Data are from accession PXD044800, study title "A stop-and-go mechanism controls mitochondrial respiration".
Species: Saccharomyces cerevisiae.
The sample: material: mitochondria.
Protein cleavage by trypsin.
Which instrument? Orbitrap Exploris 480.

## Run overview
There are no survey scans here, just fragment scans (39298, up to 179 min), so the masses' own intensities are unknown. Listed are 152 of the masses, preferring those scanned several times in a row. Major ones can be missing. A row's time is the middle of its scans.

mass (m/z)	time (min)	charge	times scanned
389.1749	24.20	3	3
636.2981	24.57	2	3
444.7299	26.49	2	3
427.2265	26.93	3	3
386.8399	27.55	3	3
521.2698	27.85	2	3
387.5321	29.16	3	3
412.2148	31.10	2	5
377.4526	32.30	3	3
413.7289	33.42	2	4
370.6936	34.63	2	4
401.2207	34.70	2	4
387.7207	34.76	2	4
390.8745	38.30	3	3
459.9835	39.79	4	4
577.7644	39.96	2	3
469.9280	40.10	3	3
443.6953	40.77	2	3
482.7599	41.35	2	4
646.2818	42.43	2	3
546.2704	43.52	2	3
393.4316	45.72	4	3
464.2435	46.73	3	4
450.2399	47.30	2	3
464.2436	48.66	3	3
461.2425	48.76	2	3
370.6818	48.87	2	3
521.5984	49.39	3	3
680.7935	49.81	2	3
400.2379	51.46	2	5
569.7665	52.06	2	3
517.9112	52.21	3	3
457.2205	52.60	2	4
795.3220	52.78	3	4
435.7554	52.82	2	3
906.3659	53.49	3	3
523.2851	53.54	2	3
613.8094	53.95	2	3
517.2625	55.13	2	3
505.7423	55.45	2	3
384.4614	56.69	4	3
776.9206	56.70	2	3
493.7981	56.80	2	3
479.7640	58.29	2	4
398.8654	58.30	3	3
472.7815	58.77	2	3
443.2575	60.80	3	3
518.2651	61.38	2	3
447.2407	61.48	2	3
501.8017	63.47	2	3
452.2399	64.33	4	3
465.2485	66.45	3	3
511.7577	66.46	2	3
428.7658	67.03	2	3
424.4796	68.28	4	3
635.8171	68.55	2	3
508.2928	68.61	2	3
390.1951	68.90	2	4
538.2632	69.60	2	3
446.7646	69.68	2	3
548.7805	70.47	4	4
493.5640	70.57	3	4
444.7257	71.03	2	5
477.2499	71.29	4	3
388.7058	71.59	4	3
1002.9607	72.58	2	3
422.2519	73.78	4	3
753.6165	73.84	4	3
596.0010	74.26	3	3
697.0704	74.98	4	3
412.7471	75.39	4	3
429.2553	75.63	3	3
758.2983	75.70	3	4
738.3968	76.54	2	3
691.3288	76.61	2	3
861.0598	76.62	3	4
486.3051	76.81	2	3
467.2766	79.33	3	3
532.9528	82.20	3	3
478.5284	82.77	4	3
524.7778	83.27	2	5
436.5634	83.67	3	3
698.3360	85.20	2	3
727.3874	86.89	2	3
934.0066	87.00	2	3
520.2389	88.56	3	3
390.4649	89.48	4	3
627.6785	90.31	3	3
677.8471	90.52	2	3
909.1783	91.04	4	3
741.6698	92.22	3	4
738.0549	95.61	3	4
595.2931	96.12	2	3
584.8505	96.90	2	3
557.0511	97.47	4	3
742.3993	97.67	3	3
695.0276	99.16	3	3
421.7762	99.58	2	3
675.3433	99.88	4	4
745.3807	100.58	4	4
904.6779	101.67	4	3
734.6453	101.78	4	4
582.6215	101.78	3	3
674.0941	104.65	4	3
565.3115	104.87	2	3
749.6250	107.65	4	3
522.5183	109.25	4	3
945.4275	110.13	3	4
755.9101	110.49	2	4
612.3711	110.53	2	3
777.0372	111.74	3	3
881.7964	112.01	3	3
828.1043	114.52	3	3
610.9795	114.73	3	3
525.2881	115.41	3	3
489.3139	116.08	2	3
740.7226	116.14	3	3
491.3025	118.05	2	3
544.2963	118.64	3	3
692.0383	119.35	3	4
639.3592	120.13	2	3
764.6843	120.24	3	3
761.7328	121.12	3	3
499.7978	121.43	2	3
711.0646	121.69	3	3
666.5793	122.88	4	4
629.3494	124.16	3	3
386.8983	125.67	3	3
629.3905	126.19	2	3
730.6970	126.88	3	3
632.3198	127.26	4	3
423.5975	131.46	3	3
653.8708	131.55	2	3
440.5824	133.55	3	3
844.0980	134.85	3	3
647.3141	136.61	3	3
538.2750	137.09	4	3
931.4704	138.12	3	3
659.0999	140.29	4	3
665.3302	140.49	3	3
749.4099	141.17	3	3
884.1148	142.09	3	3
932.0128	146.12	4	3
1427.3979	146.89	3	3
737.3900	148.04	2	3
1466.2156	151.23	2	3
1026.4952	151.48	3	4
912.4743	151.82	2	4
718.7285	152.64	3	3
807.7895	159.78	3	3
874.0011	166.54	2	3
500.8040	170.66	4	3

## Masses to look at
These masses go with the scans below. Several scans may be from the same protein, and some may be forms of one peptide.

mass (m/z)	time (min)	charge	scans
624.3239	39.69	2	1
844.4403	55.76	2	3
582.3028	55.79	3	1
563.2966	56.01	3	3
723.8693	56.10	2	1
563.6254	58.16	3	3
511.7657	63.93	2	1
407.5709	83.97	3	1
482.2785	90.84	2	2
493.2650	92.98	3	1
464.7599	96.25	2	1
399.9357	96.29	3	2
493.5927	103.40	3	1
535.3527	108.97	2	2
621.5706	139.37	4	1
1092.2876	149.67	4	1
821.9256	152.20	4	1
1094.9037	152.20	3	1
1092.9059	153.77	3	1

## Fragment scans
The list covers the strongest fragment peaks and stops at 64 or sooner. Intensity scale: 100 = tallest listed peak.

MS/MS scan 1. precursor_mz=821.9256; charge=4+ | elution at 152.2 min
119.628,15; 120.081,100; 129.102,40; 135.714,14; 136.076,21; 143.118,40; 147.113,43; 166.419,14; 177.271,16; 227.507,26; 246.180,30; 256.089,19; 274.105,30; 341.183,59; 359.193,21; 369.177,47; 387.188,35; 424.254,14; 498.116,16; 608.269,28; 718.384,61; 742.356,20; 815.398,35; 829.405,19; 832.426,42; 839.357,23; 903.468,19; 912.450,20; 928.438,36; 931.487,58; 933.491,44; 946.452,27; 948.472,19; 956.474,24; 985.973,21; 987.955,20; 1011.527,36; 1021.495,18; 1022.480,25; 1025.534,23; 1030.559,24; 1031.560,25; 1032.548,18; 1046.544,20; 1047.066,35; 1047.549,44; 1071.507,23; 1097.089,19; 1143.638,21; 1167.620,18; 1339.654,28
Proposed peptide: ESGIVSTGNTFVAGVGAGITEAVLVVNPM(ox)EVVK, carrying an aluminium ion in place of three protons (+23.958 Da) at an undetermined site (low, 40%)
Protein: Succinate/fumarate mitochondrial transporter (SFC1, P33303), if the peptide is right
Peaks accounted for: 120.081 [imm(F)], 129.102 [y1-H2O+], 147.113 [y1+], 246.180 [y2+], 256.089 [b3-H2O+], 274.105 [b3+], 359.193 [a4+], 369.177 [b4-H2O+], 387.188 [b4+], 718.384 [y6+], 815.398 [y7-NH3+], 832.426 [y7+], 928.438 [b10-H2O+], 931.487 [y8+], 933.491 [y18++], 946.452 [b10+], 1011.527 [y20++], 1030.559 [y9+], 1031.560 [y9+ 13C], 1047.066 [y21++], 1143.638 [y10+]

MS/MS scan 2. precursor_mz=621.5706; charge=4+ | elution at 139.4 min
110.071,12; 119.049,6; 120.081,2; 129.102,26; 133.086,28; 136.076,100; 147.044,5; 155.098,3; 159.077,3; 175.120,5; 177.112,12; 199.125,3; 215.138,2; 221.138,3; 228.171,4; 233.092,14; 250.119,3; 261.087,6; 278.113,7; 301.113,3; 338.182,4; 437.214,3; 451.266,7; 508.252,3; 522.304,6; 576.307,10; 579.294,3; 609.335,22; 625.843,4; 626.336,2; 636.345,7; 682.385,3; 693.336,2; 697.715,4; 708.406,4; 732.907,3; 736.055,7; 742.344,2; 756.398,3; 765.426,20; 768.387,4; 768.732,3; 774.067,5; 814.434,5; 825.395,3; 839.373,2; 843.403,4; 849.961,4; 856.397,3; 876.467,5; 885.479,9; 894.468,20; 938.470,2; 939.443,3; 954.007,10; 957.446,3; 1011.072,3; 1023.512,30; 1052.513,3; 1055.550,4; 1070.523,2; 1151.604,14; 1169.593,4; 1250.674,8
Proposed peptide: YNN(deam)AIHAAYTIVKEEGVSALYR (high, 95%)
Protein: Succinate/fumarate mitochondrial transporter (SFC1, P33303)
Peaks accounted for: 110.071 [imm(H)], 136.076 [imm(Y)], 159.077 [int SA], 175.120 [y1+], 215.138 [int TI], 228.171 [int VK], 250.119 [a2+], 261.087 [b2-NH3+], 278.113 [b2+], 301.113 [int NN(deam)A], 338.182 [y2+], 437.214 [int N(deam)AIH], 451.266 [y3+], 522.304 [y4+], 576.307 [y10++], 609.335 [y5+], 625.843 [y11++], 636.345 [y17+++], 682.385 [y12++], 697.715 [y19+++], 708.406 [y6+], 732.907 [y13++], 736.055 [y20+++], 765.426 [y7+], 774.067 [y21+++], 814.434 [y14++], 839.373 [b8-NH3+], 849.961 [y15++], 856.397 [b8+], 876.467 [y8-H2O+], 885.479 [y16++], 894.468 [y8+], 954.007 [y17++], 1023.512 [y9+], 1151.604 [y10+], 1250.674 [y11+]

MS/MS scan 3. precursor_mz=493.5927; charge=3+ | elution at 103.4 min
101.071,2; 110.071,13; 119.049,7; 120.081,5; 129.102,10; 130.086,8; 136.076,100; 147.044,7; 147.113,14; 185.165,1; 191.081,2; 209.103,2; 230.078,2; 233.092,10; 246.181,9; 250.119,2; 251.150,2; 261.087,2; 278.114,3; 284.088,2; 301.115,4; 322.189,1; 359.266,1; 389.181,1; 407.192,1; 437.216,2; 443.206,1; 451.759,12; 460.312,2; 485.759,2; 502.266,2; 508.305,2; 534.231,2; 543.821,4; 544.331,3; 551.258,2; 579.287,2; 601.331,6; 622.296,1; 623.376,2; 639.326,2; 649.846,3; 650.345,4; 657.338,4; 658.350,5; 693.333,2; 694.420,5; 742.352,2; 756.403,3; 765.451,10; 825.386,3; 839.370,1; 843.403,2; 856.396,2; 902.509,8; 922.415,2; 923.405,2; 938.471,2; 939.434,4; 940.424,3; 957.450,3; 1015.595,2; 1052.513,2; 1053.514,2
Compared with scan 2, the neutral mass is about 1004.50 Da lighter. The peaks in common include that scan's b2+ and b8+. Shifted by that mass, divided by the ion's charge: that scan's y11+ to 246.181 (y2+ here), y17++ to 451.759 (y8++ here).
Proposed peptide: YNN(deam)AIHAAYTIVK (very high, 99%)
Protein: Succinate/fumarate mitochondrial transporter (SFC1, P33303)
Peaks accounted for: 110.071 [imm(H)], 129.102 [y1-H2O+], 130.086 [y1-NH3+], 136.076 [imm(Y)], 147.113 [y1+], 209.103 [int HA], 230.078 [int NN(deam)], 246.181 [y2+], 250.119 [a2+], 251.150 [int IH], 261.087 [b2-NH3+], 278.114 [b2+], 301.115 [int NN(deam)A], 322.189 [int AIH], 359.266 [y3+], 407.192 [int AAYT], 437.216 [int N(deam)AIH], 443.206 [int HAAY], 451.759 [y8++], 460.312 [y4+], 508.305 [y9++], 543.821 [y10++], 601.331 [y11++], 623.376 [y5+], 649.846 [y12-NH3++], 650.345 [y12-NH3++ 13C], 658.350 [y12++], 694.420 [y6+], 765.451 [y7+], 839.370 [b8-NH3+], 856.396 [b8+], 902.509 [y8+], 1015.595 [y9+]

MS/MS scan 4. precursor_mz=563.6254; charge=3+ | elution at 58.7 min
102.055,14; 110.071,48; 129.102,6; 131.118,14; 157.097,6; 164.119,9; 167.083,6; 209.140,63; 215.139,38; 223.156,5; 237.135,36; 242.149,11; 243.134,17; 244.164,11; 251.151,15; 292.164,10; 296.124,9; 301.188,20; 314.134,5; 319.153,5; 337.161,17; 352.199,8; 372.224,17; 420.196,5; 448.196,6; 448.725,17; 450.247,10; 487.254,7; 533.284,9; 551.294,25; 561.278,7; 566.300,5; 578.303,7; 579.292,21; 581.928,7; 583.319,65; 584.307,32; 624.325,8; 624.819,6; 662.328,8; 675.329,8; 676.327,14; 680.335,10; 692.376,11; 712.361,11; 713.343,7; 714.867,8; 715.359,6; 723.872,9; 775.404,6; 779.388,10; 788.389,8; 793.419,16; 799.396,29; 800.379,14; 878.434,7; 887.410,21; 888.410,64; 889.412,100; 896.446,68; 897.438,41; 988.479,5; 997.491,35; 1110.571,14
Proposed peptide: LQ(deam)AQHLTPSEPNAGPK (very high, 98%)
Protein: Succinate/fumarate mitochondrial transporter (SFC1, P33303)
Peaks accounted for: 102.055 [imm(E)], 110.071 [imm(H)], 129.102 [y1-H2O+], 215.139 [a2+], 223.156 [int HL-CO], 243.134 [b2+], 244.164 [y2+], 251.151 [int HL], 292.164 [y6++], 296.124 [int PSE-H2O], 301.188 [y3+], 314.134 [int PSE], 337.161 [int AQH], 352.199 [int HLT], 372.224 [y4+], 448.725 [y9++], 450.247 [int AQHL], 551.294 [a5+], 561.278 [b5-H2O+], 566.300 [y6-NH3+], 579.292 [b5+], 583.319 [y6+], 624.325 [y12++], 692.376 [b6+], 712.361 [y7+], 714.867 [y14-H2O++], 715.359 [y14-NH3++], 723.872 [y14++], 775.404 [b7-H2O+], 779.388 [y15-H2O++], 788.389 [y15++], 793.419 [b7+], 799.396 [y8+], 878.434 [y9-H2O+], 896.446 [y9+], 997.491 [y10+], 1110.571 [y11+]

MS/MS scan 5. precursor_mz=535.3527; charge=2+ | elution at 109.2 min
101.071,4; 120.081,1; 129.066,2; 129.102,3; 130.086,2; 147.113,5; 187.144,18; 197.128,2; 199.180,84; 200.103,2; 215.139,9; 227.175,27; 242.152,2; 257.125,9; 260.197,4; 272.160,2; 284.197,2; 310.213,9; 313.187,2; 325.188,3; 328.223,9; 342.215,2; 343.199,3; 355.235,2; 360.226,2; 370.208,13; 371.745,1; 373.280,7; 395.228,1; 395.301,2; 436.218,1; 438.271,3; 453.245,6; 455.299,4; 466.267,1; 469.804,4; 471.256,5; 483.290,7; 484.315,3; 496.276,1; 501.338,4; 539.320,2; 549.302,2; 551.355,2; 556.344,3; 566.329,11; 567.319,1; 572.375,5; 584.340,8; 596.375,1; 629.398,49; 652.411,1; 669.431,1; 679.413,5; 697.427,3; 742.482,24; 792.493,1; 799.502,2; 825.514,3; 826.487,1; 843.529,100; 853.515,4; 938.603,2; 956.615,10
Proposed peptide: IITIGAQLLK (very high, 99%)
Protein: Succinate/fumarate mitochondrial transporter (SFC1, P33303)
Peaks accounted for: 101.071 [imm(Q)], 129.066 [int GA], 129.102 [y1-H2O+], 130.086 [y1-NH3+], 147.113 [y1+], 187.144 [int IT-CO], 197.128 [int IT-H2O], 199.180 [a2+], 200.103 [int AQ], 215.139 [int IT], 227.175 [b2+], 242.152 [int QL], 257.125 [int GAQ], 260.197 [y2+], 272.160 [int TIG], 310.213 [b3-H2O+], 313.187 [int AQL], 328.223 [b3+], 343.199 [int TIGA], 355.235 [int QLL], 370.208 [int IGAQ], 371.745 [y7++], 373.280 [y3+], 469.804 [y9-H2O++], 484.315 [y4-NH3+], 501.338 [y4+], 551.355 [b6-H2O+], 572.375 [y5+], 629.398 [y6+], 669.431 [a7+], 679.413 [b7-H2O+], 697.427 [b7+], 742.482 [y7+], 792.493 [b8-H2O+], 825.514 [y8-H2O+], 843.529 [y8+], 938.603 [y9-H2O+], 956.615 [y9+]

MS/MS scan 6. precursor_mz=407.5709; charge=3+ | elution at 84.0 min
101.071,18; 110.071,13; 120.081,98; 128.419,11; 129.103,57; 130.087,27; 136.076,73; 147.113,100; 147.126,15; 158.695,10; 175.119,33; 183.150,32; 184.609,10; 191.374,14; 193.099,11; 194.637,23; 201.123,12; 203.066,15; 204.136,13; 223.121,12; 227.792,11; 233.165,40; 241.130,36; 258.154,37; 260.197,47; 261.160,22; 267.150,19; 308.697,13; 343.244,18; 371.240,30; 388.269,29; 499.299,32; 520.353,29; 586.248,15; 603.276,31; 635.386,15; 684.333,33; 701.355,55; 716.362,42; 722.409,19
Proposed peptide: TRLQSDIFLK (very high, 99%)
Protein: Mitochondrial pyrimidine nucleotide transporter RIM2 (RIM2, P38127)
Peaks accounted for: 101.071 [imm(Q)], 120.081 [imm(F)], 129.103 [y1-H2O+], 130.087 [y1-NH3+], 147.113 [y1+], 203.066 [int SD], 204.136 [y3++], 233.165 [int IF-CO], 241.130 [b2-NH3+], 258.154 [b2+], 260.197 [y2+], 261.160 [int IF], 343.244 [a3+], 371.240 [b3+], 499.299 [b4+], 520.353 [y4+], 684.333 [b6-NH3+], 701.355 [b6+], 722.409 [y6+]

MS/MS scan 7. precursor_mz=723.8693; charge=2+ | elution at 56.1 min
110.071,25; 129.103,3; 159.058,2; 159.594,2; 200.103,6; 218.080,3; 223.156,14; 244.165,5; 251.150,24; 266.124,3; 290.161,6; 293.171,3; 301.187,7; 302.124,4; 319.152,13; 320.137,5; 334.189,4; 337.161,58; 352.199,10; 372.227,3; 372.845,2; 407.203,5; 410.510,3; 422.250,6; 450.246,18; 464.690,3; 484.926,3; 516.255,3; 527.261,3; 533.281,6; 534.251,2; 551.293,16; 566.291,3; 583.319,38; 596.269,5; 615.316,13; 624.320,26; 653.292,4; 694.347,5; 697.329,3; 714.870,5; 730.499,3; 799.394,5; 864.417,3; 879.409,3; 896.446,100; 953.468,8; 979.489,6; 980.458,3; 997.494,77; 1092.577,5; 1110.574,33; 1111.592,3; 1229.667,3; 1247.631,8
Against scan 4, the neutral mass is about 242.13 Da lighter. The peaks in common include that scan's y3+, y4+, y6+, y8+, y9+, y10+, y11+ and y12++. Moved by the same mass: that scan's b5+ to 337.161 (b3+ here), b6+ to 450.246 (b4+ here), b7+ to 551.293 (b5+ here).
Proposed peptide: AQHLTPSEPNAGPK (very high, 99%)
Protein: Succinate/fumarate mitochondrial transporter (SFC1, P33303)
Peaks accounted for: 110.071 [imm(H)], 129.103 [y1-H2O+], 200.103 [b2+], 223.156 [int HL-CO], 244.165 [y2+], 251.150 [int HL], 266.124 [int QH], 301.187 [y3+], 319.152 [b3-H2O+], 320.137 [b3-NH3+], 334.189 [int HLT-H2O], 337.161 [b3+], 352.199 [int HLT], 372.227 [y4+], 422.250 [a4+], 450.246 [b4+], 533.281 [b5-H2O+], 551.293 [b5+], 566.291 [y6-NH3+], 583.319 [y6+], 596.269 [int PSEPNA], 615.316 [y12-H2O++], 624.320 [y12++], 694.347 [y7-H2O+], 714.870 [parent-H2O++], 799.394 [y8+], 864.417 [b8+], 896.446 [y9+], 979.489 [y10-H2O+], 997.494 [y10+], 1092.577 [y11-H2O+], 1110.574 [y11+], 1247.631 [y12+]

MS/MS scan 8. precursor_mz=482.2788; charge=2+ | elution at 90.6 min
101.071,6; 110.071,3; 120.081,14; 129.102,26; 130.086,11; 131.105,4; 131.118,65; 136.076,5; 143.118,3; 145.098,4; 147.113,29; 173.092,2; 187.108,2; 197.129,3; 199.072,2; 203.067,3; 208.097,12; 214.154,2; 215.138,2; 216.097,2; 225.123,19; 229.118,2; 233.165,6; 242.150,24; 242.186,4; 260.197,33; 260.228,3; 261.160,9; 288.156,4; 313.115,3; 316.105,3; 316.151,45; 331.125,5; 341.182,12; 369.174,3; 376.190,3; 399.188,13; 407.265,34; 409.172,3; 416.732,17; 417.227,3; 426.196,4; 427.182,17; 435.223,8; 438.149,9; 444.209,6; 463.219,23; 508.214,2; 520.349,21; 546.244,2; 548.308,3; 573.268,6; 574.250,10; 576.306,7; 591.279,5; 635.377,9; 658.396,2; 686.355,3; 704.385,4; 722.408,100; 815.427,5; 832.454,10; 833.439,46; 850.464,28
Against scan 6, this peptide measures about 257.15 Da lighter. Shared peaks include scan 6's y1+, y2+, y4+ and y6+. Moved by the same mass: that scan's b4+ to 242.150 (b2+ here), b6+ to 444.209 (b4+ here).
Proposed peptide: LQSDIFLK (very high, 99%)
Protein: Mitochondrial pyrimidine nucleotide transporter RIM2 (RIM2, P38127)
Peaks accounted for: 101.071 [imm(Q)], 120.081 [imm(F)], 129.102 [y1-H2O+], 130.086 [y1-NH3+], 147.113 [y1+], 203.067 [int SD], 214.154 [a2+], 216.097 [int QS], 225.123 [b2-NH3+], 229.118 [int DI], 233.165 [int IF-CO], 242.150 [b2+], 242.186 [y2-H2O+], 260.197 [y2+], 261.160 [int IF], 313.115 [int QSD-H2O], 316.151 [int SDI], 331.125 [int QSD], 407.265 [y3+], 416.732 [y7-H2O++], 417.227 [y7-NH3++], 426.196 [b4-H2O+], 427.182 [b4-NH3+], 444.209 [b4+], 463.219 [int SDIF], 520.349 [y4+], 635.377 [y5+], 686.355 [b6-H2O+], 722.408 [y6+], 832.454 [y7-H2O+], 833.439 [y7-NH3+], 850.464 [y7+]

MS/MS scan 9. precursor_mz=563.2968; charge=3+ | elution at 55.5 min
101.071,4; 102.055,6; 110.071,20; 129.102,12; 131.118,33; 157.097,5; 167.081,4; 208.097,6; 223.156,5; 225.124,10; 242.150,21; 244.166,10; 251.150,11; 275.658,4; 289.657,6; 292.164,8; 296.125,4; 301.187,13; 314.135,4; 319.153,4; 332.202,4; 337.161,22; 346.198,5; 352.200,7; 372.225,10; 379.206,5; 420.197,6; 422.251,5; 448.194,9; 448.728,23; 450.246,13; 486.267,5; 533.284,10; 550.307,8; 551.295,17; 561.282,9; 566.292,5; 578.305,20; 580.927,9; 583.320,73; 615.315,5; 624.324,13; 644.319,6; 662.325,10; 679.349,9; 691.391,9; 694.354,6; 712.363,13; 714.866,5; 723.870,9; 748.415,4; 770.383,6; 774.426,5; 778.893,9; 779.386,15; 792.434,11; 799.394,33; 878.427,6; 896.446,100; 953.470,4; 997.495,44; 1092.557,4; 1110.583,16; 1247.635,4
Compared with scan 4, the neutral mass is about 0.99 Da lighter. The peaks in common include that scan's y7+, y8+, y9+, y9++, y10+, y11+, y12++ and y14++. Moved by the same mass: scan 4's b2+ to 242.150, b5+ to 578.305, b6+ to 691.391, b7+ to 792.434.
Proposed peptide: LQAQHLTPSEPNAGPK (very high, 99%)
Protein: Succinate/fumarate mitochondrial transporter (SFC1, P33303)
Peaks accounted for: 101.071 [imm(Q)], 102.055 [imm(E)], 110.071 [imm(H)], 129.102 [y1-H2O+], 223.156 [int HL-CO], 225.124 [b2-NH3+], 242.150 [b2+], 244.166 [y2+], 251.150 [int HL], 289.657 [b5++], 292.164 [y6++], 296.125 [int PSE-H2O], 301.187 [y3+], 314.135 [int PSE], 337.161 [int AQH], 346.198 [b6++], 352.200 [int HLT], 372.225 [y4+], 379.206 [int QHL], 448.728 [y9++], 450.246 [int AQHL], 486.267 [y5+], 550.307 [a5+], 561.282 [b5-NH3+], 566.292 [y6-NH3+], 578.305 [b5+], 583.320 [y6+], 615.315 [y12-H2O++], 624.324 [y12++], 679.349 [y13-H2O++], 691.391 [b6+], 694.354 [b13++], 712.363 [y7+], 714.866 [y14-H2O++], 723.870 [y14++], 774.426 [b7-H2O+], 778.893 [y15-H2O++], 779.386 [y15-NH3++], 792.434 [b7+], 799.394 [y8+], 896.446 [y9+], 997.495 [y10+], 1110.583 [y11+], 1247.635 [y12+]

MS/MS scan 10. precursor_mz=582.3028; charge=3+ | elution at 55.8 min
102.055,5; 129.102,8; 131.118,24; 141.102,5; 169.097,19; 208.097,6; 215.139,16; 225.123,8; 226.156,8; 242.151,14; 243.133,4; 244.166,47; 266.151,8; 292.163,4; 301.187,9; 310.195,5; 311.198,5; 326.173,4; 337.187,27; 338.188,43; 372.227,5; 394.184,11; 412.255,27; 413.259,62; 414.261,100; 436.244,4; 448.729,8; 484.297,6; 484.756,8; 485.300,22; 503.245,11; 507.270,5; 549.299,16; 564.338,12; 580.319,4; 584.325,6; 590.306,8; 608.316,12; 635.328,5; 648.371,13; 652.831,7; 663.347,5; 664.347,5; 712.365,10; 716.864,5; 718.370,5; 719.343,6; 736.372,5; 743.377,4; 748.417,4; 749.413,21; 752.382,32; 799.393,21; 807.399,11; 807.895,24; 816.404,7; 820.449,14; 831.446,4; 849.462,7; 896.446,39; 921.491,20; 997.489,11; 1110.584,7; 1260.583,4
Against scan 9, the neutral mass is about 57.02 Da heavier. Shared peaks include scan 9's y4+, y6++, y7+, y8+, y9+, y9++, y10+ and y11+. Shifted by that mass, divided by the ion's charge: that scan's b5+ to 635.328, b6+ to 748.417, b7+ to 849.462, y12++ to 652.831, y14++ to 752.382.
Proposed peptide: LQAQH(cam)LTPSEPNAGPK (high, 90%)
Protein: Succinate/fumarate mitochondrial transporter (SFC1, P33303)
Peaks accounted for: 102.055 [imm(E)], 129.102 [y1-H2O+], 225.123 [b2-NH3+], 226.156 [y2-H2O+], 242.151 [b2+], 244.166 [y2+], 292.163 [y6++], 301.187 [y3+], 372.227 [y4+], 394.184 [int AQH(cam)], 448.729 [y9++], 507.270 [int AQH(cam)L], 635.328 [b5+], 652.831 [y12++], 712.365 [y7+], 716.864 [y13++], 743.377 [y14-H2O++], 748.417 [b6+], 752.382 [y14++], 799.393 [y8+], 807.399 [y15-H2O++], 807.895 [y15-NH3++], 816.404 [y15++], 831.446 [b7-H2O+], 849.462 [b7+], 896.446 [y9+], 997.489 [y10+], 1110.584 [y11+]

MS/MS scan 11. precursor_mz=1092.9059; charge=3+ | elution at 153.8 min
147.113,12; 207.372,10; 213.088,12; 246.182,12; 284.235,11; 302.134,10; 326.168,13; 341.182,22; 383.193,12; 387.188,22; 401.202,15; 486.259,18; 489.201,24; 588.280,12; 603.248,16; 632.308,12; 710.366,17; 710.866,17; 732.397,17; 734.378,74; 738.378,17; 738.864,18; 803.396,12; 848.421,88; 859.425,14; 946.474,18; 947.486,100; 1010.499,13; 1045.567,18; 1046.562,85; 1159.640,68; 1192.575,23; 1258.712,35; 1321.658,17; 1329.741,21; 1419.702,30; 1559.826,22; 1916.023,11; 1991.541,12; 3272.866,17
Proposed peptide: ESGIVSTGNTFVAGVGAGITEAVLVVNPM(diox)EVVK (low, 40%)
Protein: Succinate/fumarate mitochondrial transporter (SFC1, P33303), if the peptide is right
Peaks accounted for: 147.113 [y1+], 246.182 [y2+], 302.134 [int TEA], 387.188 [b4+], 401.202 [int GITE], 486.259 [b5+], 489.201 [int PM(diox)EV], 734.378 [y6+], 848.421 [y7+], 947.486 [y8+], 1046.562 [y9+], 1159.640 [y10+], 1192.575 [b12+], 1258.712 [y11+], 1329.741 [y12+], 1419.702 [b15+], 1559.826 [y14+]

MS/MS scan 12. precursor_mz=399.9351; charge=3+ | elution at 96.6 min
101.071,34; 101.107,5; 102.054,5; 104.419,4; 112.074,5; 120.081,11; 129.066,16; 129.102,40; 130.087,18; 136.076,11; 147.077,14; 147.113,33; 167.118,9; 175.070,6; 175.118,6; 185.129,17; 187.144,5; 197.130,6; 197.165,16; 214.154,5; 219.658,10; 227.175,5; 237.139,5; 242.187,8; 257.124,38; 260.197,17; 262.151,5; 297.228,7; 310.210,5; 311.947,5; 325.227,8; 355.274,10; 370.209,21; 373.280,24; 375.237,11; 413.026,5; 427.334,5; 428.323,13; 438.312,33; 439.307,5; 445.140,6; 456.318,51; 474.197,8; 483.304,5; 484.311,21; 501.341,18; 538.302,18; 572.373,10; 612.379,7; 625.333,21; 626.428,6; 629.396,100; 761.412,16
Compared with scan 5, the neutral mass is about 128.09 Da heavier. The peaks in common include scan 5's y1+, y2+, y3+, y4+, y5+ and y6+. Moved by the same mass: scan 5's b2+ to 355.274 (b3+ here), b3+ to 456.318 (b4+ here).
Proposed peptide: KIITIGAQLLK (very high, 99%)
Protein: Succinate/fumarate mitochondrial transporter (SFC1, P33303)
Peaks accounted for: 101.071 [imm(Q)], 101.107 [a1+], 129.066 [int GA], 129.102 [y1-H2O+], 130.087 [y1-NH3+], 147.113 [y1+], 187.144 [y3++], 219.658 [b4-H2O++], 227.175 [int II], 242.187 [b2+], 257.124 [int GAQ], 260.197 [y2+], 355.274 [b3+], 370.209 [int IGAQ], 373.280 [y3+], 428.323 [a4+], 438.312 [b4-H2O+], 456.318 [b4+], 484.311 [y4-NH3+], 501.341 [y4+], 572.373 [y5+], 612.379 [y6-NH3+], 626.428 [b6+], 629.396 [y6+]

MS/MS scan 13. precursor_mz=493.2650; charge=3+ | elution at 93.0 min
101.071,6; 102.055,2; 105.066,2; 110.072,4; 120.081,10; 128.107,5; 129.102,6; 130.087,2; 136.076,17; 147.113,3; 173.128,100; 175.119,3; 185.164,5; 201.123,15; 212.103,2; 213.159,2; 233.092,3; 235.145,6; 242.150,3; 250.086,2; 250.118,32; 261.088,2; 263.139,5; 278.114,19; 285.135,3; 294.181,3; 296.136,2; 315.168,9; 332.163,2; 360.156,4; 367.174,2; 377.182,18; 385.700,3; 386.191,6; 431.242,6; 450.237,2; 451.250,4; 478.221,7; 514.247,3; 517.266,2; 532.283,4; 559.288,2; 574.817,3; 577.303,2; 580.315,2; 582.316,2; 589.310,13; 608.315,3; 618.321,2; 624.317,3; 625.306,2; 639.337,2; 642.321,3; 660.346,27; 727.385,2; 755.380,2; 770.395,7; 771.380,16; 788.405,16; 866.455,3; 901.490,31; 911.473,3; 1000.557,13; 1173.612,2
Proposed peptide: SINYVIQAGTHFK (very high, 99%)
Protein: Mitochondrial pyrimidine nucleotide transporter RIM2 (RIM2, P38127)
Peaks accounted for: 101.071 [imm(Q)], 110.072 [imm(H)], 120.081 [imm(F)], 129.102 [y1-H2O+], 130.087 [y1-NH3+], 136.076 [imm(Y)], 147.113 [y1+], 173.128 [a2+], 185.164 [int VI-CO], 201.123 [b2+], 213.159 [int VI], 235.145 [int YV-CO], 242.150 [int IQ], 250.118 [int NY-CO], 263.139 [int YV], 278.114 [int NY], 285.135 [int HF], 294.181 [y2+], 296.136 [int GTH], 315.168 [b3+], 367.174 [int AGTH], 377.182 [int NYV], 385.700 [y7-H2O++], 386.191 [y7-NH3++], 431.242 [y3+], 451.250 [y8++], 532.283 [y4+], 559.288 [b5-H2O+], 577.303 [b5+], 582.316 [y10++], 589.310 [y5+], 639.337 [y11++], 660.346 [y6+], 770.395 [y7-H2O+], 771.380 [y7-NH3+], 788.405 [y7+], 901.490 [y8+], 1000.557 [y9+]

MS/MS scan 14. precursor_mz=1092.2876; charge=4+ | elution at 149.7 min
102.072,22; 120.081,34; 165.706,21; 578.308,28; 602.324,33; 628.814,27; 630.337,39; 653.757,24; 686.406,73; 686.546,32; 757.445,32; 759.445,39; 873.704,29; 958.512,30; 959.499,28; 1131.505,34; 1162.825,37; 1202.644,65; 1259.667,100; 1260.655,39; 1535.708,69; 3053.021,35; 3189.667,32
Proposed peptide: EFLQNYHQM(ox)DVLPSWETSC(cam)IGLISGAIGPFSNAPLDTIK as its M+1 isotope (low, 40%); or EFLQNYHQMDVLPSW(ox)ETSC(cam)IGLISGAIGPFSNAPLDTIK as its M+1 isotope (very low, 10%)
The doubt is over which residue is modified.
Protein: Succinate/fumarate mitochondrial transporter (SFC1, P33303), if the peptide is right
Peaks accounted for (top candidate): 120.081 [imm(F)], 630.337 [y12++], 686.406 [y6+], 757.445 [y7+], 958.512 [y9+], 1202.644 [y11+], 1259.667 [y12+]

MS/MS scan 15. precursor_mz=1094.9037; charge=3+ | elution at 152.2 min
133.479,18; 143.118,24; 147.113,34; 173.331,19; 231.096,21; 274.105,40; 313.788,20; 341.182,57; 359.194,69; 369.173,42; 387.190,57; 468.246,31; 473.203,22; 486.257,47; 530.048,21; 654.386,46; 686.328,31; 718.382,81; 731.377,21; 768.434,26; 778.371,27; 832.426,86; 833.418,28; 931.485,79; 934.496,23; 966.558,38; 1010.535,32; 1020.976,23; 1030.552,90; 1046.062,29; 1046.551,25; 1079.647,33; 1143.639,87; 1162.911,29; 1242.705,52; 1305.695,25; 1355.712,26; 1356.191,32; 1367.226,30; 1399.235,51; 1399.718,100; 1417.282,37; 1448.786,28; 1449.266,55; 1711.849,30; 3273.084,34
Proposed peptide: ESGIVSTGNTFVAGVGAGITEAVLVVNPM(ox)EVVK and a sodium ion in place of a proton (+21.982 Da), position not fixed by the fragments (low, 40%)
Protein: Succinate/fumarate mitochondrial transporter (SFC1, P33303), if the peptide is right
Peaks accounted for: 147.113 [y1+], 274.105 [b3+], 359.194 [a4+], 369.173 [b4-H2O+], 387.190 [b4+], 468.246 [b5-H2O+], 486.257 [b5+], 654.386 [y6-CH4SO+], 718.382 [y6+], 832.426 [y7+], 931.485 [y8+], 966.558 [y9-CH4SO+], 1010.535 [y20++], 1030.552 [y9+], 1046.062 [y21++], 1079.647 [y10-CH4SO+], 1143.639 [y10+], 1242.705 [y11+], 1355.712 [y27++], 1367.226 [y28-CH4SO++], 1399.235 [y28++], 1448.786 [y29++]

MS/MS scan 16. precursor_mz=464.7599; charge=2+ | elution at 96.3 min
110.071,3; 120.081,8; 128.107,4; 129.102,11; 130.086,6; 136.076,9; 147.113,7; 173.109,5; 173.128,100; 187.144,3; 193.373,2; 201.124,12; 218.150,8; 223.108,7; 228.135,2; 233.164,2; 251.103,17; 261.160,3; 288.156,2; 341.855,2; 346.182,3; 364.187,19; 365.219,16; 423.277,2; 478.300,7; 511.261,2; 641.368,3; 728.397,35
Proposed peptide: SISYLFAK (very high, 99%)
Protein: ATPase expression protein 2, mitochondrial (AEP2, P22136)
Peaks accounted for: 120.081 [imm(F)], 129.102 [y1-H2O+], 130.086 [y1-NH3+], 136.076 [imm(Y)], 147.113 [y1+], 173.128 [a2+], 201.124 [b2+], 218.150 [y2+], 223.108 [int SY-CO], 233.164 [int LF-CO], 251.103 [int SY], 261.160 [int LF], 288.156 [b3+], 364.187 [int ISY], 365.219 [y3+], 478.300 [y4+], 641.368 [y5+], 728.397 [y6+]

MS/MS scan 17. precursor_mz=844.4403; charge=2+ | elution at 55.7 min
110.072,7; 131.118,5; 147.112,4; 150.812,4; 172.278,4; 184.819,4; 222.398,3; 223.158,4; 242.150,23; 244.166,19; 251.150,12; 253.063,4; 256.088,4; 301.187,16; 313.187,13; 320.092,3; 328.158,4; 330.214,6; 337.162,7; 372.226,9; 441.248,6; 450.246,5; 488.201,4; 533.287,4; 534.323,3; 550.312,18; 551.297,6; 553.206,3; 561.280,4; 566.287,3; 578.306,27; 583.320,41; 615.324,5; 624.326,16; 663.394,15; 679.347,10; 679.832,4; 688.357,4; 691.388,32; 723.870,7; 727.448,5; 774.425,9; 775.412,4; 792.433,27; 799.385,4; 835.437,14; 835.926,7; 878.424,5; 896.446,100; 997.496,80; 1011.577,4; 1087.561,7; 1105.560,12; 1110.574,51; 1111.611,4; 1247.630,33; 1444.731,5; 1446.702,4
Same neutral mass as scan 9, in a different charge state and at about the same time. Recurring here: that scan's y6+, y8+, y9+, y10+, y11+, y12+, y12++ and y14++.
Proposed peptide: LQAQHLTPSEPNAGPK (very high, 99%)
Protein: Succinate/fumarate mitochondrial transporter (SFC1, P33303)
Peaks accounted for: 110.072 [imm(H)], 147.112 [y1+], 242.150 [b2+], 244.166 [y2+], 251.150 [int HL], 301.187 [y3+], 313.187 [b3+], 337.162 [int AQH], 372.226 [y4+], 441.248 [b4+], 450.246 [int AQHL], 550.312 [a5+], 561.280 [b5-NH3+], 566.287 [y6-NH3+], 578.306 [b5+], 583.320 [y6+], 615.324 [y12-H2O++], 624.326 [y12++], 663.394 [a6+], 679.347 [y13-H2O++], 679.832 [y13-NH3++], 688.357 [y13++], 691.388 [b6+], 723.870 [y14++], 774.425 [b7-H2O+], 775.412 [b7-NH3+], 792.433 [b7+], 799.385 [y8+], 835.437 [parent-H2O++], 835.926 [parent-NH3++], 878.424 [y9-H2O+], 896.446 [y9+], 997.496 [y10+], 1087.561 [b10-H2O+], 1105.560 [b10+], 1110.574 [y11+], 1247.630 [y12+], 1444.731 [b14+]

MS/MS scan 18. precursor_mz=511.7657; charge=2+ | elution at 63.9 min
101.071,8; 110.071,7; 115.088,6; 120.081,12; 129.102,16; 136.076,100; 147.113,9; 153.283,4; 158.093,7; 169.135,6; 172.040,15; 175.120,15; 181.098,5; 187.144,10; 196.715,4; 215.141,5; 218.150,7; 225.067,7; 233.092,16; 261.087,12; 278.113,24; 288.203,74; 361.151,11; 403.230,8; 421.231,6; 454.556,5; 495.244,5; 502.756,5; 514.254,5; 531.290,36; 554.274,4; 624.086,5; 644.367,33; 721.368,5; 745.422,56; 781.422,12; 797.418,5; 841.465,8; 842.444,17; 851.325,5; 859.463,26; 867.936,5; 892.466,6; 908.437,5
Proposed peptide: YNTIQDIR (very high, 99%)
Protein: 3-methyl-2-oxobutanoate hydroxymethyltransferase (ECM31, P38122)
Peaks accounted for: 101.071 [imm(Q)], 136.076 [imm(Y)], 158.093 [y1-NH3+], 175.120 [y1+], 187.144 [int TI-CO], 215.141 [int TI], 261.087 [b2-NH3+], 278.113 [b2+], 288.203 [y2+], 361.151 [b3-H2O+], 403.230 [y3+], 421.231 [y7-H2O++], 502.756 [parent-H2O++], 531.290 [y4+], 644.367 [y5+], 745.422 [y6+], 842.444 [y7-NH3+], 859.463 [y7+]

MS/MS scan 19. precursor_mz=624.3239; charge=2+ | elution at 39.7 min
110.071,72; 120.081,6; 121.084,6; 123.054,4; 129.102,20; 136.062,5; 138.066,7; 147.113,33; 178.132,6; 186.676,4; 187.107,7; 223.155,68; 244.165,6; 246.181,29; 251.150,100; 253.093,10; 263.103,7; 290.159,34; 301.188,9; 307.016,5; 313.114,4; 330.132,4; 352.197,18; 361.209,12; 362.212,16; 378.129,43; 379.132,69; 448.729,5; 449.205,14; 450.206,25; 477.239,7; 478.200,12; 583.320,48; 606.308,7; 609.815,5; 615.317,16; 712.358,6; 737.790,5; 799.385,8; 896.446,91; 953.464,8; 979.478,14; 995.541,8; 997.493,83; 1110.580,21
Compared with scan 7, this peptide measures about 199.09 Da lighter. Shared peaks include scan 7's y2+, y3+, y6+, y8+, y9+, y10+ and y11+. Moved by the same mass: scan 7's b4+ to 251.150 (b2+ here), b5+ to 352.197 (b3+ here).
Proposed peptide: HLTPSEPNAGPK (very high, 99%)
Protein: Succinate/fumarate mitochondrial transporter (SFC1, P33303)
Peaks accounted for: 110.071 [imm(H)], 129.102 [y1-H2O+], 147.113 [y1+], 223.155 [a2+], 244.165 [y2+], 251.150 [b2+], 301.188 [y3+], 352.197 [b3+], 448.729 [y9++], 583.320 [y6+], 615.317 [parent-H2O++], 712.358 [y7+], 799.385 [y8+], 896.446 [y9+], 979.478 [y10-H2O+], 997.493 [y10+], 1110.580 [y11+]

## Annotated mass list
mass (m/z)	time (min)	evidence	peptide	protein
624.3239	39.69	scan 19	HLTPSEPNAGPK	SFC1
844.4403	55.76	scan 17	LQAQHLTPSEPNAGPK	SFC1
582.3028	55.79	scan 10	LQAQH(cam)LTPSEPNAGPK	SFC1
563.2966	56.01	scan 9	LQAQHLTPSEPNAGPK	SFC1
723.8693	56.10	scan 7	AQHLTPSEPNAGPK	SFC1
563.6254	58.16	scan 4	LQ(deam)AQHLTPSEPNAGPK	SFC1
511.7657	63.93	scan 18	YNTIQDIR	ECM31
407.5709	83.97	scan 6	TRLQSDIFLK	RIM2
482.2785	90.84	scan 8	LQSDIFLK	RIM2
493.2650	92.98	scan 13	SINYVIQAGTHFK	RIM2
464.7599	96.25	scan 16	SISYLFAK	AEP2
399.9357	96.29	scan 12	KIITIGAQLLK	SFC1
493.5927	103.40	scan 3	YNN(deam)AIHAAYTIVK	SFC1
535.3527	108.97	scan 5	IITIGAQLLK	SFC1
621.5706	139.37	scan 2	YNN(deam)AIHAAYTIVKEEGVSALYR	SFC1
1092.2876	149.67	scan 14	EFLQNYHQM(ox)DVLPSWETSC(cam)IGLISGAIGPFSNAPLDTIK as its M+1 isotope (only a guess)	SFC1, if the peptide is right
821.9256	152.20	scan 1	ESGIVSTGNTFVAGVGAGITEAVLVVNPM(ox)EVVK, carrying an aluminium ion in place of three protons (+23.958 Da) at an undetermined site (only a guess)	SFC1, if the peptide is right
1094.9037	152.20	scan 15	ESGIVSTGNTFVAGVGAGITEAVLVVNPM(ox)EVVK with a sodium ion in place of a proton (+21.982 Da); the site is not settled (only a guess)	SFC1, if the peptide is right
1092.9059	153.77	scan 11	ESGIVSTGNTFVAGVGAGITEAVLVVNPM(diox)EVVK (only a guess)	SFC1, if the peptide is right

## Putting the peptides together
- Scans 2, 3, 4, 5, 7, 9, 10, 12, 17 and 19: 7 peptides of Succinate/fumarate mitochondrial transporter (SFC1, P33303). These scans cover residues 139-176 and 258-268 of its 322 residues. Scans 1, 11, 14 and 15 may belong here too.
- Scans 6, 8 and 13: 3 peptides of Mitochondrial pyrimidine nucleotide transporter RIM2 (RIM2, P38127). These scans cover residues 78-87 and 105-117 of its 377 residues.